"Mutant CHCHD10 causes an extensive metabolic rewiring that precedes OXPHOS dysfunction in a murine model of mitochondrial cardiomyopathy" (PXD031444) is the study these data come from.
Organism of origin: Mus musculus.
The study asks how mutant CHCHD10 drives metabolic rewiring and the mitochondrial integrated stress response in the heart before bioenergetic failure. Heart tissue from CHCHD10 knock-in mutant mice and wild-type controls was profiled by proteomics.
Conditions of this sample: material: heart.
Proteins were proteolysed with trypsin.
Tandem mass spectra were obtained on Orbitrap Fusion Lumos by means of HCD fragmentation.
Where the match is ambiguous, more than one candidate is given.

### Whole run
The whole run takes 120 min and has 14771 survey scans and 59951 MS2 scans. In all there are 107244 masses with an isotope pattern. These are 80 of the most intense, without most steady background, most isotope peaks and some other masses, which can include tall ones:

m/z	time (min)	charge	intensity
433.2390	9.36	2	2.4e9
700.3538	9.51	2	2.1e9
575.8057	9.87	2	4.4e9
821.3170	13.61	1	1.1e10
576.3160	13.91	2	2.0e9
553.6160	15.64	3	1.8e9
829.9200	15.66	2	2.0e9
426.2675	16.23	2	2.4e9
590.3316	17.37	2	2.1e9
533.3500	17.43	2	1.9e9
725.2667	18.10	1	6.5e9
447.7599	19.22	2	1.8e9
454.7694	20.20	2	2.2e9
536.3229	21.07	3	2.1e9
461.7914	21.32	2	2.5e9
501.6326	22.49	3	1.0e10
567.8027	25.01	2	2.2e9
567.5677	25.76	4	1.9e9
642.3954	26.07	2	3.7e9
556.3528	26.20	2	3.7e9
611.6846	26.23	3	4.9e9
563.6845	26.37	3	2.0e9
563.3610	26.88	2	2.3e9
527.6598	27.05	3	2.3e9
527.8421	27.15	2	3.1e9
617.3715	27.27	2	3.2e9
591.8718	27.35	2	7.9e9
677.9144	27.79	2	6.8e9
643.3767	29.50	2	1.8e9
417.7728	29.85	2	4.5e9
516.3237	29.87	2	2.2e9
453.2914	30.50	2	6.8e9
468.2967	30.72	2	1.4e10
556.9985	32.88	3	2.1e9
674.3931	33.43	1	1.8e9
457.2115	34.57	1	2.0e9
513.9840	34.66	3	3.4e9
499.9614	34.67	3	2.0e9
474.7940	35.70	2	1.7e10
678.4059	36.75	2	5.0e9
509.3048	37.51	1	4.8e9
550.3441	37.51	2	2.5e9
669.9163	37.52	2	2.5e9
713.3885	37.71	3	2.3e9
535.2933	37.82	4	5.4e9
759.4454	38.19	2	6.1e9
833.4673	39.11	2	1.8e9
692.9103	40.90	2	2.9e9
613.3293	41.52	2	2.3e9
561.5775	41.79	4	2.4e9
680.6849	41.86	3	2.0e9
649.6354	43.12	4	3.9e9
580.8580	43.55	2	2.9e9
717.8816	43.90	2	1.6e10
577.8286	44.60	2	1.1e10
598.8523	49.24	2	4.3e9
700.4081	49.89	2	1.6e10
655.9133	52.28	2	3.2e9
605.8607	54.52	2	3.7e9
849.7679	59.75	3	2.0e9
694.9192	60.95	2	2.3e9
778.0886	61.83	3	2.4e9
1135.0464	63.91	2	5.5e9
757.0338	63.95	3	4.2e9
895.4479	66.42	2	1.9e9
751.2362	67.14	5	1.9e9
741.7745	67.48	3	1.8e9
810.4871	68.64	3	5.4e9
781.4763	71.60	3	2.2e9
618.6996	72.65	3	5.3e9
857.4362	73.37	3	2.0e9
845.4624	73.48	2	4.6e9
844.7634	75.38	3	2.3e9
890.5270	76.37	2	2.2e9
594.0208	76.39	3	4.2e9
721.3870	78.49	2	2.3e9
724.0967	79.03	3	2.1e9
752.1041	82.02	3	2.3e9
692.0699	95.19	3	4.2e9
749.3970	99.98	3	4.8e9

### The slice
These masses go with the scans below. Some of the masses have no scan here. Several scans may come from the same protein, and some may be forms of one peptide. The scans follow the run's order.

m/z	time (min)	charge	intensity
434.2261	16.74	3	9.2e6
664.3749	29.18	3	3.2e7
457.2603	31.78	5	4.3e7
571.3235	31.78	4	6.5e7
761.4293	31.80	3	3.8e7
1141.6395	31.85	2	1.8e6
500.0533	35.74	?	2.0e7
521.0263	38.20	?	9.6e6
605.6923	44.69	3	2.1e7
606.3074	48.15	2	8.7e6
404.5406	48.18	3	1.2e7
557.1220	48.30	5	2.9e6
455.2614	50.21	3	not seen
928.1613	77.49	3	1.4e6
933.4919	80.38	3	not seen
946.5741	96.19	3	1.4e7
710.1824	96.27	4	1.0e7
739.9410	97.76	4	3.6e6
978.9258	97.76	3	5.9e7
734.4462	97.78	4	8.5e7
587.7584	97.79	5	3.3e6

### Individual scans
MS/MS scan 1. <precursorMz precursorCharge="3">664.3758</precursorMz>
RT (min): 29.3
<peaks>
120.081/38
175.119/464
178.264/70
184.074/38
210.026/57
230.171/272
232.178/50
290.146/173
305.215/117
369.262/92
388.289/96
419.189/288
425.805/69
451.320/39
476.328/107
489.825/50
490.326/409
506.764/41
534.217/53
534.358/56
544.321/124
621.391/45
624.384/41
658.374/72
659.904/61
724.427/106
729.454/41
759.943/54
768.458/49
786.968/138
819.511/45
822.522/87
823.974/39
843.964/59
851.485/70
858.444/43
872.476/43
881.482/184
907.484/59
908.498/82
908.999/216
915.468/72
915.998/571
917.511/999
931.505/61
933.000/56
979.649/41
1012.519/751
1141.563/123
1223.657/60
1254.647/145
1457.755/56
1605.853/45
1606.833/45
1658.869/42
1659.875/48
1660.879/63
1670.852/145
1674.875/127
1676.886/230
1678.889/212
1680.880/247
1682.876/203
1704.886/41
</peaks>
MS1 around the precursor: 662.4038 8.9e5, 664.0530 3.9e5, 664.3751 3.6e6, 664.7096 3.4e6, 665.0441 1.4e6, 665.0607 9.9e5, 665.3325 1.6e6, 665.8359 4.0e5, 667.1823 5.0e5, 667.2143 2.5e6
Peak annotations: 120.081 is imm(F) | 175.119 is y1 | 290.146 is y2 | 305.215 is whole tag | 419.189 is y3 | 534.217 is y4 | 534.358 is b2 | 621.391 is b3 | 658.374 is parent-H2O(3+) | 729.454 is b8(2+) | 768.458 is b4 | 786.968 is b9(2+) | 851.485 is b10(2+) | 908.999 is b11(2+) | 1223.657 is y8 | 1457.755 is y10
Best candidate: [+304.2071]-KTSFGSLK[+304.2071]DEDR
Match confidence: uncertain
Next best: K[+304.2071]TSFGSLK[+304.2071]DEDR - uncertain
These differ only in where the modification sits.

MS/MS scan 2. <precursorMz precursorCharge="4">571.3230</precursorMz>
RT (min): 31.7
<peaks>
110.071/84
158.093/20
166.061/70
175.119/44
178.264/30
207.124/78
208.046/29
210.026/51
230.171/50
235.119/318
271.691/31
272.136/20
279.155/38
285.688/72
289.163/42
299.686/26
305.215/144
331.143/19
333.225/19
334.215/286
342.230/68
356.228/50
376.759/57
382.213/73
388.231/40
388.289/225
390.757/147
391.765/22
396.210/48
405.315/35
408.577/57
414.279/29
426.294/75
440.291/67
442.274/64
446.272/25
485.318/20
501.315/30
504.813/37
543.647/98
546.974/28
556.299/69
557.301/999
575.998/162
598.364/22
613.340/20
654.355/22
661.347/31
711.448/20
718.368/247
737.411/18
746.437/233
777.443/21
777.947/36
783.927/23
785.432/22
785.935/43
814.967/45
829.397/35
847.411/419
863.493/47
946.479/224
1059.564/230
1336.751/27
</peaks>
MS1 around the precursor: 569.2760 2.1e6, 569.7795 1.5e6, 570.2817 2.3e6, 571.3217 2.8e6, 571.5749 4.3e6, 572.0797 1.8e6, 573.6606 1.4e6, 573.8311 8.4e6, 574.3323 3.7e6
Peak annotations: 110.071 is imm(H) | 158.093 is y1-NH3 | 175.119 is y1 | 207.124 is internal PH-CO | 235.119 is internal PH | 272.136 is y3-NH3 | 279.155 is b2(2+) | 289.163 is y3 | 305.215 is whole tag | 331.143 is internal GC[+57.0215]L | 388.231 is y4 | 396.210 is b4(2+) | 408.577 is b5(3+) | 414.279 is a1 | 442.274 is b1 | 446.272 is b6(3+) | 501.315 is y5 | 543.647 is y12(3+) | 557.301 is b2 | 575.998 is y13(3+) | 654.355 is b3 | 661.347 is y6 | 718.368 is y7 | 746.437 is y11(2+) | 814.967 is y12(2+) | 829.397 is y8-H2O | 847.411 is y8 | 863.493 is y13(2+) | 946.479 is y9 | 1059.564 is y10
Best candidate: [+304.2071]-HDPHK[+304.2071]LVEGC[+57.0215]LVGGR
Match confidence: secure
Next best: none

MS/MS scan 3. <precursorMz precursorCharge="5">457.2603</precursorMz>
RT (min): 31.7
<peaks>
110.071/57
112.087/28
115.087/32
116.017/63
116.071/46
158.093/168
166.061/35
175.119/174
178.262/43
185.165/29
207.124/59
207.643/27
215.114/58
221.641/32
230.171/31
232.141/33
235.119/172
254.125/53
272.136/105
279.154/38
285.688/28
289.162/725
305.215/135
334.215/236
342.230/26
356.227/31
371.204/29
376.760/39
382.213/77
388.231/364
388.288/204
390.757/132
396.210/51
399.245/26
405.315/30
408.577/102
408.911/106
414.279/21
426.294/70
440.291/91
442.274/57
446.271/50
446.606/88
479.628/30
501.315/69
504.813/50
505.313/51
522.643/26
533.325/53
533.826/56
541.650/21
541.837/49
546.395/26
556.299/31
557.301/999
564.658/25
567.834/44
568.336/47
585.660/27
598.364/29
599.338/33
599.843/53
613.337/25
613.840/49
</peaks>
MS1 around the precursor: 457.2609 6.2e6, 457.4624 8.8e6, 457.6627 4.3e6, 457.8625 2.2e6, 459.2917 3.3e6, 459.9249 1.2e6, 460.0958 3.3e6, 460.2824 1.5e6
Same neutral mass as scan 2, in a different charge state and at about the same time. The peaks in common include that scan's b2(2+), b4(2+), b5(3+), b6(3+), y1, y3, y4 and y5.
Peak annotations: 110.071 is imm(H) | 112.087 is imm(R-NH3) | 158.093 is y1-NH3 | 175.119 is y1 | 207.124 is internal PH-CO | 215.114 is y2-NH3 | 221.641 is b1(2+) | 232.141 is y2 | 235.119 is internal PH | 272.136 is y3-NH3 | 279.154 is b2(2+) | 289.162 is y3 | 305.215 is whole tag | 371.204 is y4-NH3 | 388.231 is y4 | 396.210 is b4(2+) | 408.577 is b5(3+) | 408.911 is b5(3+) 13C | 414.279 is a1 | 442.274 is b1 | 446.271 is b6(3+) | 501.315 is y5 | 546.395 is internal K[+304.2071]L | 557.301 is b2
Best candidate: [+304.2071]-HDPHK[+304.2071]LVEGC[+57.0215]LVGGR
Match confidence: secure
Next best: none

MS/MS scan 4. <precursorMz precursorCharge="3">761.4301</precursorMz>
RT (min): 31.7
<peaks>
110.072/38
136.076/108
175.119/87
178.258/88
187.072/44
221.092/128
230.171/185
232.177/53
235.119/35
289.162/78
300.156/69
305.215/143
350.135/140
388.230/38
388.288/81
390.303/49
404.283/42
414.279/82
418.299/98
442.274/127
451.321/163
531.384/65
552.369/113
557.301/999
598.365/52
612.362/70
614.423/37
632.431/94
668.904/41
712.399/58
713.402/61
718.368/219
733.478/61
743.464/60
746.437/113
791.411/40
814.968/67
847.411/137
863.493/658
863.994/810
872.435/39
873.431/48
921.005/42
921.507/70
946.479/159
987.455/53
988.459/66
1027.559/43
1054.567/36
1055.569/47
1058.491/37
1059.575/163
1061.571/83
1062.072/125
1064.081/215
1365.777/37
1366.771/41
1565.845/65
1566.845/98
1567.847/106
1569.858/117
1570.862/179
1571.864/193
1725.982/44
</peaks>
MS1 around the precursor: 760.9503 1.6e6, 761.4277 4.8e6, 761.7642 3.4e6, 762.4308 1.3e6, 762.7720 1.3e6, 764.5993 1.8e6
Same neutral mass as scan 3, in a different charge state and at about the same time. Shared peaks include that scan's b1, b2, y1, y3 and y4.
Peak annotations: 110.072 is imm(H) | 175.119 is y1 | 187.072 is internal EG | 235.119 is internal PH | 289.162 is y3 | 305.215 is whole tag | 388.230 is y4 | 414.279 is a1 | 442.274 is b1 | 557.301 is b2 | 612.362 is b5(2+) | 668.904 is b6(2+) | 718.368 is y7 | 746.437 is y11(2+) | 791.411 is b4 | 814.968 is y12(2+) | 847.411 is y8 | 863.493 is y13(2+) | 863.994 is y13(2+) 13C | 921.005 is y14(2+) | 921.507 is y14(2+) 13C | 946.479 is y9 | 1725.982 is y13
Best candidate: [+304.2071]-HDPHK[+304.2071]LVEGC[+57.0215]LVGGR
Match confidence: secure
Next best: none

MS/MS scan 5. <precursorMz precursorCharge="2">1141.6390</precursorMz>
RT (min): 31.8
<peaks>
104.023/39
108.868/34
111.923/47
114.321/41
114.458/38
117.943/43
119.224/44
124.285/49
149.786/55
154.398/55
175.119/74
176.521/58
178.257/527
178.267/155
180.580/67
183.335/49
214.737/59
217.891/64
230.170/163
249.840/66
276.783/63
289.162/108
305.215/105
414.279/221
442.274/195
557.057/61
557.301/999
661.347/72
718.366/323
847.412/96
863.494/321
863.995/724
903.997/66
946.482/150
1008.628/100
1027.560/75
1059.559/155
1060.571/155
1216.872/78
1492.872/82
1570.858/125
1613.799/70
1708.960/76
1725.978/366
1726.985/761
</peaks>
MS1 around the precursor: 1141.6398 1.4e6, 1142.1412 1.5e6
Same neutral mass as scan 2, at another charge and at about the same time. The peaks in common include scan 2's y1, y3, y6, y7, y8, y9, y10 and y13(2+).
Peak annotations: 175.119 is y1 | 289.162 is y3 | 305.215 is whole tag | 414.279 is a1 | 442.274 is b1 | 557.301 is b2 | 661.347 is y6 | 718.366 is y7 | 847.412 is y8 | 863.494 is y13(2+) | 946.482 is y9 | 1059.559 is y10 | 1060.571 is y10 13C | 1708.960 is y13-NH3 | 1725.978 is y13
Best candidate: [+304.2071]-HDPHK[+304.2071]LVEGC[+57.0215]LVGGR
Match confidence: secure
Next best: none

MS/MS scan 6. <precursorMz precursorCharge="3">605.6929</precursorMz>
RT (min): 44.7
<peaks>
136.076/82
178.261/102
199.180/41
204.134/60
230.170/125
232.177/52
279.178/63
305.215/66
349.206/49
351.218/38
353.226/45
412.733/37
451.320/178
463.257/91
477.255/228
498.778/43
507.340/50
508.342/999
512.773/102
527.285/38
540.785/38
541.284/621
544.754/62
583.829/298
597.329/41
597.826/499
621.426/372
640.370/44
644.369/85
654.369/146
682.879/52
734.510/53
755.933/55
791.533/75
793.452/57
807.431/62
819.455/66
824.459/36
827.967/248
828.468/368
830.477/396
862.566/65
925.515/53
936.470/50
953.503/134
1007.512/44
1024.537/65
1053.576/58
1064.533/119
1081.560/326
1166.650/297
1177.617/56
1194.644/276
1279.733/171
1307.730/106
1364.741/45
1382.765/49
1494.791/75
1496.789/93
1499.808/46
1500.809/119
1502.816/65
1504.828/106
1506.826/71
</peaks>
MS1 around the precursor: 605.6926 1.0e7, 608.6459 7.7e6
Peak annotations: 136.076 is imm(Y) | 305.215 is whole tag | 412.733 is b4(2+) | 451.320 is y1 | 477.255 is b5(2+) | 508.342 is y2 | 512.773 is b6(2+) | 541.284 is b7(2+) | 597.826 is b8(2+) | 621.426 is y3 | 644.369 is b3-NH3 | 654.369 is b9(2+) | 682.879 is b10(2+) | 734.510 is y4 | 791.533 is y5 | 807.431 is b4-NH3 | 824.459 is b4 | 862.566 is y6 | 936.470 is b5-NH3 | 953.503 is b5 | 1007.512 is b6-NH3 | 1024.537 is b6 | 1064.533 is b7-NH3 | 1081.560 is b7 | 1166.650 is a8 | 1177.617 is b8-NH3 | 1194.644 is b8 | 1279.733 is a9 | 1307.730 is b9 | 1364.741 is b10
Best candidate: [+304.2071]-REAYEAGLIGK[+304.2071]
Match confidence: secure
Next best: none

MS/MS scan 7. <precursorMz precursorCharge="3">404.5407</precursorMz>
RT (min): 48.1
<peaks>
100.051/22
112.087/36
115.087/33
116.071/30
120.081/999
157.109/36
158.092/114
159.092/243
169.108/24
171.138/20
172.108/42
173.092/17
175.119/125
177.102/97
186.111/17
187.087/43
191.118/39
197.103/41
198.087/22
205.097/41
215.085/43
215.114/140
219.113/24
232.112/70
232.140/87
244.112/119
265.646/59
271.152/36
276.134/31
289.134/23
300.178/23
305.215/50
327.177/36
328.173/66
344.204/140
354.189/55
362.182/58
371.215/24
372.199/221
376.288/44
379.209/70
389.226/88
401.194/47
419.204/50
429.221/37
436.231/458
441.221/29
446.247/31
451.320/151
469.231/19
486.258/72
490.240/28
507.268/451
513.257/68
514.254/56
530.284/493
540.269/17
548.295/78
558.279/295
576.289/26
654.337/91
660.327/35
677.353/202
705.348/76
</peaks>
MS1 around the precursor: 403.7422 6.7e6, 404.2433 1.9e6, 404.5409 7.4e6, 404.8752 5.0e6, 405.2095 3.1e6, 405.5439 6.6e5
Peak annotations: 112.087 is imm(R-NH3) | 120.081 is imm(F) | 157.109 is y1-H2O | 158.092 is y1-NH3 | 159.092 is imm(W) | 175.119 is y1 | 177.102 is internal GF-CO | 191.118 is internal FA-CO | 197.103 is b2-NH3 | 205.097 is internal GF | 215.114 is y2-NH3 | 219.113 is internal FA | 232.140 is y2 | 271.152 is b3 | 276.134 is internal FAG | 344.204 is a4 | 354.189 is b4-H2O | 362.182 is y3-NH3 | 372.199 is b4 | 379.209 is y3 | 419.204 is y4-NH3 | 436.231 is y4 | 490.240 is y5-NH3 | 507.268 is y5 | 530.284 is a5 | 540.269 is b5-H2O | 558.279 is b5 | 654.337 is y6 | 677.353 is a6 | 705.348 is b6
Best candidate: RGGTWFAGFGR
Match confidence: secure
Next best: none

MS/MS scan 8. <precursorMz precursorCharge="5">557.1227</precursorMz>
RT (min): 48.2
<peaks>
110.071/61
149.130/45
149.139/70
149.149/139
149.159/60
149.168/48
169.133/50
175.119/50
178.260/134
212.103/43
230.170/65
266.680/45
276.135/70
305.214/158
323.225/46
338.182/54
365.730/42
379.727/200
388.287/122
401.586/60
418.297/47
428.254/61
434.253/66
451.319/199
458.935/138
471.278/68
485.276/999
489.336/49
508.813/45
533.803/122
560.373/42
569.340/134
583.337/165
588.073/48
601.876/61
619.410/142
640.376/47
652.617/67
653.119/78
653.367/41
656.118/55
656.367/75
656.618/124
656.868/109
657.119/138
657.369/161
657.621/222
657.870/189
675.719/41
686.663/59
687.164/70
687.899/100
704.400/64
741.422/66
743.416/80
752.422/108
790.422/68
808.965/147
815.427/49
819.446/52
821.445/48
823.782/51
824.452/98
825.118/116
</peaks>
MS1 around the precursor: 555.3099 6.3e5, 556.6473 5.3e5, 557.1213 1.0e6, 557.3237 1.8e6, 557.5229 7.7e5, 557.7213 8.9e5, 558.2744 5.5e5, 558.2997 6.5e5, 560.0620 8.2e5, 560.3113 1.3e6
Peak annotations: -
Best candidate: no peptide assigned

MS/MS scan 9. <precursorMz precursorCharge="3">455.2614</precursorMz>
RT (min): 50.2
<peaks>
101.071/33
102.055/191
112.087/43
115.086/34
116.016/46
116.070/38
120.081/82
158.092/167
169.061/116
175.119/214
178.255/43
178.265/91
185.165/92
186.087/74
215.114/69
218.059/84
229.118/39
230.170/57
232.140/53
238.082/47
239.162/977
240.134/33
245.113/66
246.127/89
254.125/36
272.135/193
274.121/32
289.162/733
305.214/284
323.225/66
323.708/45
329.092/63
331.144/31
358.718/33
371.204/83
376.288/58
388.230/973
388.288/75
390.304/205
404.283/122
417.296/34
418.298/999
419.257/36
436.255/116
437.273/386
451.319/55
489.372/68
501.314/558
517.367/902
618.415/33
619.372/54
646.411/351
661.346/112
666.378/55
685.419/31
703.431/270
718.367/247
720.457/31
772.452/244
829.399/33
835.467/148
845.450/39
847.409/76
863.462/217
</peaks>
Compared with scan 2, the neutral mass is about 918.50 Da lighter. Recurring here: that scan's y1, y3, y4, y5, y6, y7 and y8.
Peak annotations: 102.055 is imm(E) | 112.087 is imm(R-NH3) | 158.092 is y1-NH3 | 175.119 is y1 | 215.114 is y2-NH3 | 218.059 is internal GC[+57.0215] | 229.118 is internal VE | 232.140 is y2 | 246.127 is internal C[+57.0215]L-CO | 272.135 is y3-NH3 | 274.121 is internal C[+57.0215]L | 289.162 is y3 | 305.214 is whole tag | 331.144 is internal GC[+57.0215]L | 371.204 is y4-NH3 | 388.230 is y4 | 390.304 is a1 | 418.298 is b1 | 489.372 is a2 | 501.314 is y5 | 517.367 is b2 | 618.415 is a3 | 646.411 is b3 | 661.346 is y6 | 685.419 is b4-H2O | 703.431 is b4 | 718.367 is y7 | 829.399 is y8-H2O | 835.467 is a5 | 845.450 is b5-H2O | 847.409 is y8 | 863.462 is b5
Best candidate: [+304.2071]-LVEGC[+57.0215]LVGGR
Match confidence: secure
Next best: none

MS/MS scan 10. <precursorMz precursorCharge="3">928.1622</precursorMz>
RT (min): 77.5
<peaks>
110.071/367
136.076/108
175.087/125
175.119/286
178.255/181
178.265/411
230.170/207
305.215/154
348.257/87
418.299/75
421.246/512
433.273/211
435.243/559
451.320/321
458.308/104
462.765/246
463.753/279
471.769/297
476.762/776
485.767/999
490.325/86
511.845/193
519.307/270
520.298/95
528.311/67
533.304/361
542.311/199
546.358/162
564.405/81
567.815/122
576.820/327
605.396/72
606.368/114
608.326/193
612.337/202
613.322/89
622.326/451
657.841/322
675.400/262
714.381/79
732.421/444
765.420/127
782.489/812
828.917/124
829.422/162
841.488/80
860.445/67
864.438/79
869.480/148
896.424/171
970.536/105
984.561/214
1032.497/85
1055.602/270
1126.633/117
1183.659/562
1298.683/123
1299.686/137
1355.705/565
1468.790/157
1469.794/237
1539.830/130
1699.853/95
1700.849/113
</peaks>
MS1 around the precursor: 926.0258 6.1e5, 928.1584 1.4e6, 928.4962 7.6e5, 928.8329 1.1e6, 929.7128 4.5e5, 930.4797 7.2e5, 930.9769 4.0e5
Peak annotations: 110.071 is imm(H) | 175.119 is y1 | 305.215 is whole tag | 433.273 is b1 | 435.243 is b5(2+) | 458.308 is y4 | 476.762 is b6-H2O(2+) | 485.767 is b6(2+) | 533.304 is b7-H2O(2+) | 542.311 is b7(2+) | 546.358 is b2 | 613.322 is b8-H2O(2+) | 622.326 is b8(2+) | 657.841 is b9(2+) | 675.400 is b3 | 714.381 is b10(2+) | 732.421 is b4 | 782.489 is y7 | 828.917 is b13(2+) | 829.422 is b13(2+) 13C | 841.488 is a5 | 864.438 is b14(2+) | 869.480 is b5 | 970.536 is b6 | 984.561 is y8 | 1055.602 is y9 | 1126.633 is y10 | 1183.659 is y11 | 1298.683 is y12 | 1299.686 is y12 13C | 1355.705 is y13 | 1468.790 is y14 | 1469.794 is y14 13C | 1539.830 is y15 | 1699.853 is y16 | 1700.849 is y16 13C
Best candidate: [+304.2071]-QIEGHTIC[+57.0215]ALGDGAAW[+15.9949]PVQGLIR
Match confidence: probable
Next best: none

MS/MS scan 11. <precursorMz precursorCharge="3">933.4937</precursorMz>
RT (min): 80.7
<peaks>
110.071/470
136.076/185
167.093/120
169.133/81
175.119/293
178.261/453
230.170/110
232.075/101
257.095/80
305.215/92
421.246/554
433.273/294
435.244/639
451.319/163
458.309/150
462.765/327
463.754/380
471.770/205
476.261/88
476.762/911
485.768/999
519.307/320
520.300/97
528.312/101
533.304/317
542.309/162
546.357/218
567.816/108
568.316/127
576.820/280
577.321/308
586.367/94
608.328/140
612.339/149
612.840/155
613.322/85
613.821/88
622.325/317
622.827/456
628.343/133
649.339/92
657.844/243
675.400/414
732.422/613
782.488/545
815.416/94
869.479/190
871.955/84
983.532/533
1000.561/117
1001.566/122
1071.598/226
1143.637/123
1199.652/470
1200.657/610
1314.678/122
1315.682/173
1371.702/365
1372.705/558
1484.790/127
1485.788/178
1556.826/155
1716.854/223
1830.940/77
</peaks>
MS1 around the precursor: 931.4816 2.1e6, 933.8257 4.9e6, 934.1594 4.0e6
Relative to scan 10, this peptide measures about 15.99 Da heavier. The peaks in common include that scan's b5(2+), b6(2+), b7(2+), b8(2+), b9(2+), y1, y4 and y7. Moved by the same mass: scan 10's y8 to 1000.561, y9 to 1071.598, y11 to 1199.652, y13 to 1371.702.
Peak annotations: 110.071 is imm(H) | 175.119 is y1 | 232.075 is internal C[+57.0215]A | 305.215 is whole tag | 433.273 is b1 | 435.244 is b5(2+) | 458.309 is y4 | 476.762 is b6-H2O(2+) | 485.768 is b6(2+) | 533.304 is b7-H2O(2+) | 542.309 is b7(2+) | 546.357 is b2 | 586.367 is y5 | 613.322 is b8-H2O(2+) | 613.821 is b8-H2O(2+) 13C | 622.325 is b8(2+) | 622.827 is b8(2+) 13C | 657.844 is b9(2+) | 675.400 is b3 | 732.422 is b4 | 782.488 is y7 | 869.479 is b5 | 983.532 is y8-NH3 | 1000.561 is y8 | 1001.566 is y8 13C | 1071.598 is y9 | 1199.652 is y11 | 1200.657 is y11 13C | 1314.678 is b9 | 1315.682 is b9 13C | 1371.702 is y13 | 1372.705 is y13 13C | 1484.790 is b11 | 1485.788 is b11 13C
Best candidate: [+304.2071]-QIEGHTIC[+57.0215]ALGDGAAW[+31.9898]PVQGLIR
Match confidence: probable
Next best: none

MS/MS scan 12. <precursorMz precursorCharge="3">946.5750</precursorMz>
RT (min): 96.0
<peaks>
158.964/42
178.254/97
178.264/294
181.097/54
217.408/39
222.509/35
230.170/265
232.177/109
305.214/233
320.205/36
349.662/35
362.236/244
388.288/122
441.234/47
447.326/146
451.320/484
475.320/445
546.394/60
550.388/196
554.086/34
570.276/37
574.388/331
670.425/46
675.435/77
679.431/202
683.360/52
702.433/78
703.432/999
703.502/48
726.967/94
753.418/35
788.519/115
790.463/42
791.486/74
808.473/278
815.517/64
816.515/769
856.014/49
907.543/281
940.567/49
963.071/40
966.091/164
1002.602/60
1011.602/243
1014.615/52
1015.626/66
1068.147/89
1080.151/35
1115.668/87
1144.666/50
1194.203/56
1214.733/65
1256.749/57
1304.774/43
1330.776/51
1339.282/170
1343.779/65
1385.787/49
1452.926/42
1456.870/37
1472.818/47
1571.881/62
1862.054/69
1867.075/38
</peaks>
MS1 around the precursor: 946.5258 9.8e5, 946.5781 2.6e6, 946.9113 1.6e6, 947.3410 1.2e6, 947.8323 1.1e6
Peak annotations: 305.214 is whole tag | 362.236 is b1 | 441.234 is internal ELPT | 447.326 is a2 | 451.320 is y1 | 475.320 is b2 | 546.394 is a3 | 550.388 is y2 | 570.276 is internal PTLEE | 574.388 is b3 | 670.425 is y6(2+) | 675.435 is a4 | 679.431 is y3 | 683.360 is internal PTLEEL | 703.432 is b4 | 726.967 is y7(2+) | 788.519 is a5 | 790.463 is y4-H2O | 791.486 is y8(2+) | 808.473 is y4 | 816.515 is b5 | 856.014 is y9(2+) | 907.543 is y5 | 940.567 is parent-H2O(3+) | 963.071 is y11(2+) | 966.091 is b12(2+) | 1002.602 is y12-H2O(2+) | 1011.602 is y12(2+) | 1014.615 is b7 | 1015.626 is b13(2+) | 1068.147 is y13(2+) | 1080.151 is b14(2+) | 1144.666 is b15(2+) | 1194.203 is b16(2+) | 1256.749 is b9 | 1385.787 is b10 | 1452.926 is y7
Best candidate: [+304.2071]-GIVELPTLEELK[+304.2071]VEEVK[+304.2071]
Match confidence: secure
Next best: none

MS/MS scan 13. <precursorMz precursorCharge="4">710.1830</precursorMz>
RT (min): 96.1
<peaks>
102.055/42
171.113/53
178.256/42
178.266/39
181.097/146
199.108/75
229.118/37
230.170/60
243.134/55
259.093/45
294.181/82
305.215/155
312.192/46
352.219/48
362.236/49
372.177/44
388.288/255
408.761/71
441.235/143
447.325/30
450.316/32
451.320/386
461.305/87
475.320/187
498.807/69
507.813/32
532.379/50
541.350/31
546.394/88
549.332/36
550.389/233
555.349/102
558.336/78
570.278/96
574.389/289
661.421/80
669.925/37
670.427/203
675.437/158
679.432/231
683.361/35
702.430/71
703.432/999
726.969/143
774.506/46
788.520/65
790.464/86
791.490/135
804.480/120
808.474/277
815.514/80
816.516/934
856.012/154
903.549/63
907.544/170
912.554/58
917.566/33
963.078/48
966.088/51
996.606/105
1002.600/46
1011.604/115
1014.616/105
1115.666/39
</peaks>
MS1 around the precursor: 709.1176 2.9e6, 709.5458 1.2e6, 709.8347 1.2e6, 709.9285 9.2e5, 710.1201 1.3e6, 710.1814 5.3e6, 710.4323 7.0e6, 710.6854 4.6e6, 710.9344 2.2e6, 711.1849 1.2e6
The same neutral mass as scan 12, at another charge and at about the same time. Shared peaks include scan 12's y4, y5, y6(2+), y7(2+), y8(2+), y9(2+), y11(2+) and y12(2+).
Peak annotations: 102.055 is imm(E) | 171.113 is internal PT-CO | 181.097 is internal PT-H2O | 199.108 is internal PT | 229.118 is internal VE | 243.134 is internal EL | 259.093 is internal EE | 294.181 is internal LPT-H2O | 305.215 is whole tag | 312.192 is internal LPT | 362.236 is b1 | 372.177 is internal LEE | 441.235 is internal ELPT | 447.325 is a2 | 451.320 is y1 | 475.320 is b2 | 532.379 is y2-H2O | 546.394 is a3 | 550.389 is y2 | 570.278 is internal PTLEE | 574.389 is b3 | 661.421 is y3-H2O | 670.427 is y6(2+) | 675.437 is a4 | 679.432 is y3 | 683.361 is internal PTLEEL | 703.432 is b4 | 726.969 is y7(2+) | 774.506 is internal ELK[+304.2071]V | 788.520 is a5 | 790.464 is y4-H2O | 791.490 is y8(2+) | 804.480 is internal EELK[+304.2071] | 808.474 is y4 | 816.516 is b5 | 856.012 is y9(2+) | 903.549 is y10-H2O(2+) | 907.544 is y5 | 912.554 is y10(2+) | 963.078 is y11(2+) | 966.088 is b12(2+) | 996.606 is b7-H2O | 1002.600 is y12-H2O(2+) | 1011.604 is y12(2+) | 1014.616 is b7
Best candidate: [+304.2071]-GIVELPTLEELK[+304.2071]VEEVK[+304.2071]
Match confidence: secure
Next best: none

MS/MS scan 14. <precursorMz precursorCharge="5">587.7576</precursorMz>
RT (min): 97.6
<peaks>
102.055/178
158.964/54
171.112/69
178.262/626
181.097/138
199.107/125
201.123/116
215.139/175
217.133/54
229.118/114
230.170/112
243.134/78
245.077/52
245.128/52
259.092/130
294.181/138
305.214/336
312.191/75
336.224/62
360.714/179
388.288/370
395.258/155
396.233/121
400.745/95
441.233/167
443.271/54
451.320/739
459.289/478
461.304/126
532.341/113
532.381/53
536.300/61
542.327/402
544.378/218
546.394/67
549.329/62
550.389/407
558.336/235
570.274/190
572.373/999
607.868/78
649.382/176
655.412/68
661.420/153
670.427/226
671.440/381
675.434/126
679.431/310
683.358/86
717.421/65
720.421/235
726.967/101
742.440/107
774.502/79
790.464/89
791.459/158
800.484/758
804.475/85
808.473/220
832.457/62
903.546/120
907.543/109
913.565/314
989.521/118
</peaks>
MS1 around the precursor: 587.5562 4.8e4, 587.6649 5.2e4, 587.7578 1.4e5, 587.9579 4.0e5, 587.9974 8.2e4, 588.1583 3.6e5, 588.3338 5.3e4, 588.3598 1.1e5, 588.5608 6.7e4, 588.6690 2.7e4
Compared with scan 12, this peptide measures about 97.05 Da heavier. Recurring here: scan 12's y1, y2, y3, y4, y5, y6(2+) and y7(2+). Shifted by that mass: scan 12's b1 to 459.289 (b2 here), b2 to 572.373 (b3 here), b3 to 671.440 (b4 here), b4 to 800.484 (b5 here), b5 to 913.565 (b6 here).
Peak annotations: 102.055 is imm(E) | 171.112 is internal GI | 181.097 is internal PT-H2O | 199.107 is internal PT | 201.123 is internal VE-CO | 215.139 is internal TL | 229.118 is internal VE | 243.134 is internal EL | 259.092 is internal EE | 294.181 is internal LPT-H2O | 305.214 is whole tag | 312.191 is internal LPT | 441.233 is internal ELPT | 451.320 is y1 | 459.289 is b2 | 532.381 is y2-H2O | 544.378 is a3 | 546.394 is internal LK[+304.2071] | 550.389 is y2 | 570.274 is internal PTLEE | 572.373 is b3 | 661.420 is y3-H2O | 670.427 is y6(2+) | 671.440 is b4 | 675.434 is internal ELK[+304.2071] | 679.431 is y3 | 683.358 is internal PTLEEL | 726.967 is y7(2+) | 774.502 is internal ELK[+304.2071]V | 790.464 is y4-H2O | 800.484 is b5 | 804.475 is internal EELK[+304.2071] | 808.473 is y4 | 903.546 is y10-H2O(2+) | 907.543 is y5 | 913.565 is b6
Best candidate: [+304.2071]-PGIVELPTLEELK[+304.2071]VEEVK[+304.2071]
Match confidence: secure
Next best: none

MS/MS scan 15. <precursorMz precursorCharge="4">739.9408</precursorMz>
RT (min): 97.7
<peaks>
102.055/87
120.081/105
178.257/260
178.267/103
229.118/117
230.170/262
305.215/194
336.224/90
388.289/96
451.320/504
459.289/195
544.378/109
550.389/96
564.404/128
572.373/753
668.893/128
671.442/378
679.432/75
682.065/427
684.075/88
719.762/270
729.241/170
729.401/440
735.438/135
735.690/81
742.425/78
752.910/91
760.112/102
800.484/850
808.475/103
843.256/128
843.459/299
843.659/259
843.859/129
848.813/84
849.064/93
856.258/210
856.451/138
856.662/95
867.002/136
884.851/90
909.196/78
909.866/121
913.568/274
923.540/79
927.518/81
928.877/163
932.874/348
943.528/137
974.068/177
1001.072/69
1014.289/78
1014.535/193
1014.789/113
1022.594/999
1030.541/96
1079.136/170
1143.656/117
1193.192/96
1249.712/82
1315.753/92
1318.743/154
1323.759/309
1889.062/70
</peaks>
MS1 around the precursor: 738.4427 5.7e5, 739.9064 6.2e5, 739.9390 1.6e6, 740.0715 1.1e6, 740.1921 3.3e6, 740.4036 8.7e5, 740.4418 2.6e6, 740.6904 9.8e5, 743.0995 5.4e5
Against scan 14, this peptide measures about 21.98 Da heavier. Recurring here: scan 14's b3, b4, b5, b6, y1, y2, y3 and y4.
Peak annotations: 102.055 is imm(E) | 229.118 is internal VE | 305.215 is whole tag | 451.320 is y1 | 459.289 is b2 | 544.378 is a3 | 550.389 is y2 | 572.373 is b3 | 671.442 is b4 | 679.432 is y3 | 682.065 is y12(3+) | 719.762 is y13(3+) | 735.438 is parent-H2O(4+) | 735.690 is parent-NH3(4+) | 800.484 is b5 | 808.475 is y4 | 867.002 is y9(2+) | 913.568 is b6 | 923.540 is y10(2+) | 974.068 is y11(2+) | 1022.594 is y12(2+) | 1079.136 is y13(2+) | 1143.656 is y14(2+) | 1193.192 is y15(2+)
Best candidate: [+304.2071]-PGIVELPTLEELK[+304.2071]VEEVK[+304.2071] plus a sodium ion in place of a proton (+21.982 Da), site not determined
Match confidence: probable
Next best: none

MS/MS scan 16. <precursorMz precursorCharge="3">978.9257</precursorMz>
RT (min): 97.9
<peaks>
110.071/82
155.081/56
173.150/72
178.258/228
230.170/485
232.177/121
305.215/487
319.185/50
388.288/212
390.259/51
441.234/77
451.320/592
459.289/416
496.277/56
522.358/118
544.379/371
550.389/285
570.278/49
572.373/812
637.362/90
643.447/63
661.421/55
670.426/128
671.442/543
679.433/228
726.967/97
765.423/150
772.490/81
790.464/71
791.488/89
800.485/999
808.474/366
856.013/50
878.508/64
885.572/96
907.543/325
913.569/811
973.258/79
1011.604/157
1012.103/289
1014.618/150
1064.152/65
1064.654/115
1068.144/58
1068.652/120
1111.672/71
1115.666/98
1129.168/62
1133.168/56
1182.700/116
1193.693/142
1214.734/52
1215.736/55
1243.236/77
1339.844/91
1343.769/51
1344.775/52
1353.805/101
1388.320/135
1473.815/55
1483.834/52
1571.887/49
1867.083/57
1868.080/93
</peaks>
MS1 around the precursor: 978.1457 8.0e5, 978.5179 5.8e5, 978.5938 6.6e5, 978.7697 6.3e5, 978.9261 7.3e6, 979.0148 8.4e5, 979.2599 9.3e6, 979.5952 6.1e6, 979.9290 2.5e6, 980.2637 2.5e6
The same neutral mass as scan 14, at another charge and at about the same time. Recurring here: that scan's b6, y1, y2, y3, y4, y5, y6(2+) and y7(2+).
Peak annotations: 305.215 is whole tag | 441.234 is internal ELPT | 451.320 is y1 | 459.289 is b2 | 544.379 is a3 | 550.389 is y2 | 570.278 is internal PTLEE | 572.373 is b3 | 643.447 is a4 | 661.421 is y3-H2O | 670.426 is y6(2+) | 671.442 is b4 | 679.433 is y3 | 726.967 is y7(2+) | 772.490 is a5 | 790.464 is y4-H2O | 791.488 is y8(2+) | 800.485 is b5 | 808.474 is y4 | 856.013 is y9(2+) | 885.572 is a6 | 907.543 is y5 | 913.569 is b6 | 973.258 is parent-NH3(3+) | 1011.604 is y12(2+) | 1012.103 is y12(2+) 13C | 1014.618 is b13(2+) | 1064.152 is b14(2+) | 1064.654 is b14(2+) 13C | 1068.144 is y13(2+) | 1068.652 is y13(2+) 13C | 1111.672 is b8 | 1339.844 is y6 | 1353.805 is b10
Best candidate: [+304.2071]-PGIVELPTLEELK[+304.2071]VEEVK[+304.2071]
Match confidence: secure
Next best: none

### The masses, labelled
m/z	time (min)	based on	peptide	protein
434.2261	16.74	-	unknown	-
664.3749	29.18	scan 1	[+304.2071]-KTSFGSLK[+304.2071]DEDR (site uncertain)	Ndufv1
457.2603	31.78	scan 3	[+304.2071]-HDPHK[+304.2071]LVEGC[+57.0215]LVGGR	Ndufv1
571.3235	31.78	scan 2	[+304.2071]-HDPHK[+304.2071]LVEGC[+57.0215]LVGGR	Ndufv1
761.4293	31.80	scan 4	[+304.2071]-HDPHK[+304.2071]LVEGC[+57.0215]LVGGR	Ndufv1
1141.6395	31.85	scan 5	[+304.2071]-HDPHK[+304.2071]LVEGC[+57.0215]LVGGR	Ndufv1
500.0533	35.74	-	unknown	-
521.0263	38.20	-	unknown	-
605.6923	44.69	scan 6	[+304.2071]-REAYEAGLIGK[+304.2071]	Ndufv1
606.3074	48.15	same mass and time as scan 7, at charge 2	RGGTWFAGFGR	Ndufv1
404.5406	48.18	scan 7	RGGTWFAGFGR	Ndufv1
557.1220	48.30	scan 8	unknown	-
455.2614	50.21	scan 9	[+304.2071]-LVEGC[+57.0215]LVGGR	Ndufv1
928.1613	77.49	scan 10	[+304.2071]-QIEGHTIC[+57.0215]ALGDGAAW[+15.9949]PVQGLIR	Ndufv1
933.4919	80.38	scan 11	[+304.2071]-QIEGHTIC[+57.0215]ALGDGAAW[+31.9898]PVQGLIR	Ndufv1
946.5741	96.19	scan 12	[+304.2071]-GIVELPTLEELK[+304.2071]VEEVK[+304.2071]	Ndufa8
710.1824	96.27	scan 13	[+304.2071]-GIVELPTLEELK[+304.2071]VEEVK[+304.2071]	Ndufa8
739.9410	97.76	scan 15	[+304.2071]-PGIVELPTLEELK[+304.2071]VEEVK[+304.2071] with a sodium ion in place of a proton (+21.982 Da) (unlocalised)	Ndufa8
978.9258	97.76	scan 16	[+304.2071]-PGIVELPTLEELK[+304.2071]VEEVK[+304.2071]	Ndufa8
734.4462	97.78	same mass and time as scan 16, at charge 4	[+304.2071]-PGIVELPTLEELK[+304.2071]VEEVK[+304.2071]	Ndufa8
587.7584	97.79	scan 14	[+304.2071]-PGIVELPTLEELK[+304.2071]VEEVK[+304.2071]	Ndufa8

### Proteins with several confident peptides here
- Scans 1, 2, 3, 4, 5, 6, 7, 9, 10 and 11: 6 peptides of NADH dehydrogenase [ubiquinone] flavoprotein 1, mitochondrial (Ndufv1, Q91YT0). These scans cover residues 29-40, 133-147, 174-184, 257-267 and 418-440 of its 464 residues.
- Scans 12, 13, 14, 15 and 16: 2 peptides of NADH dehydrogenase [ubiquinone] 1 alpha subcomplex subunit 8 (Ndufa8, Q9DCJ5). These scans cover residues 2-19 of its 172 residues.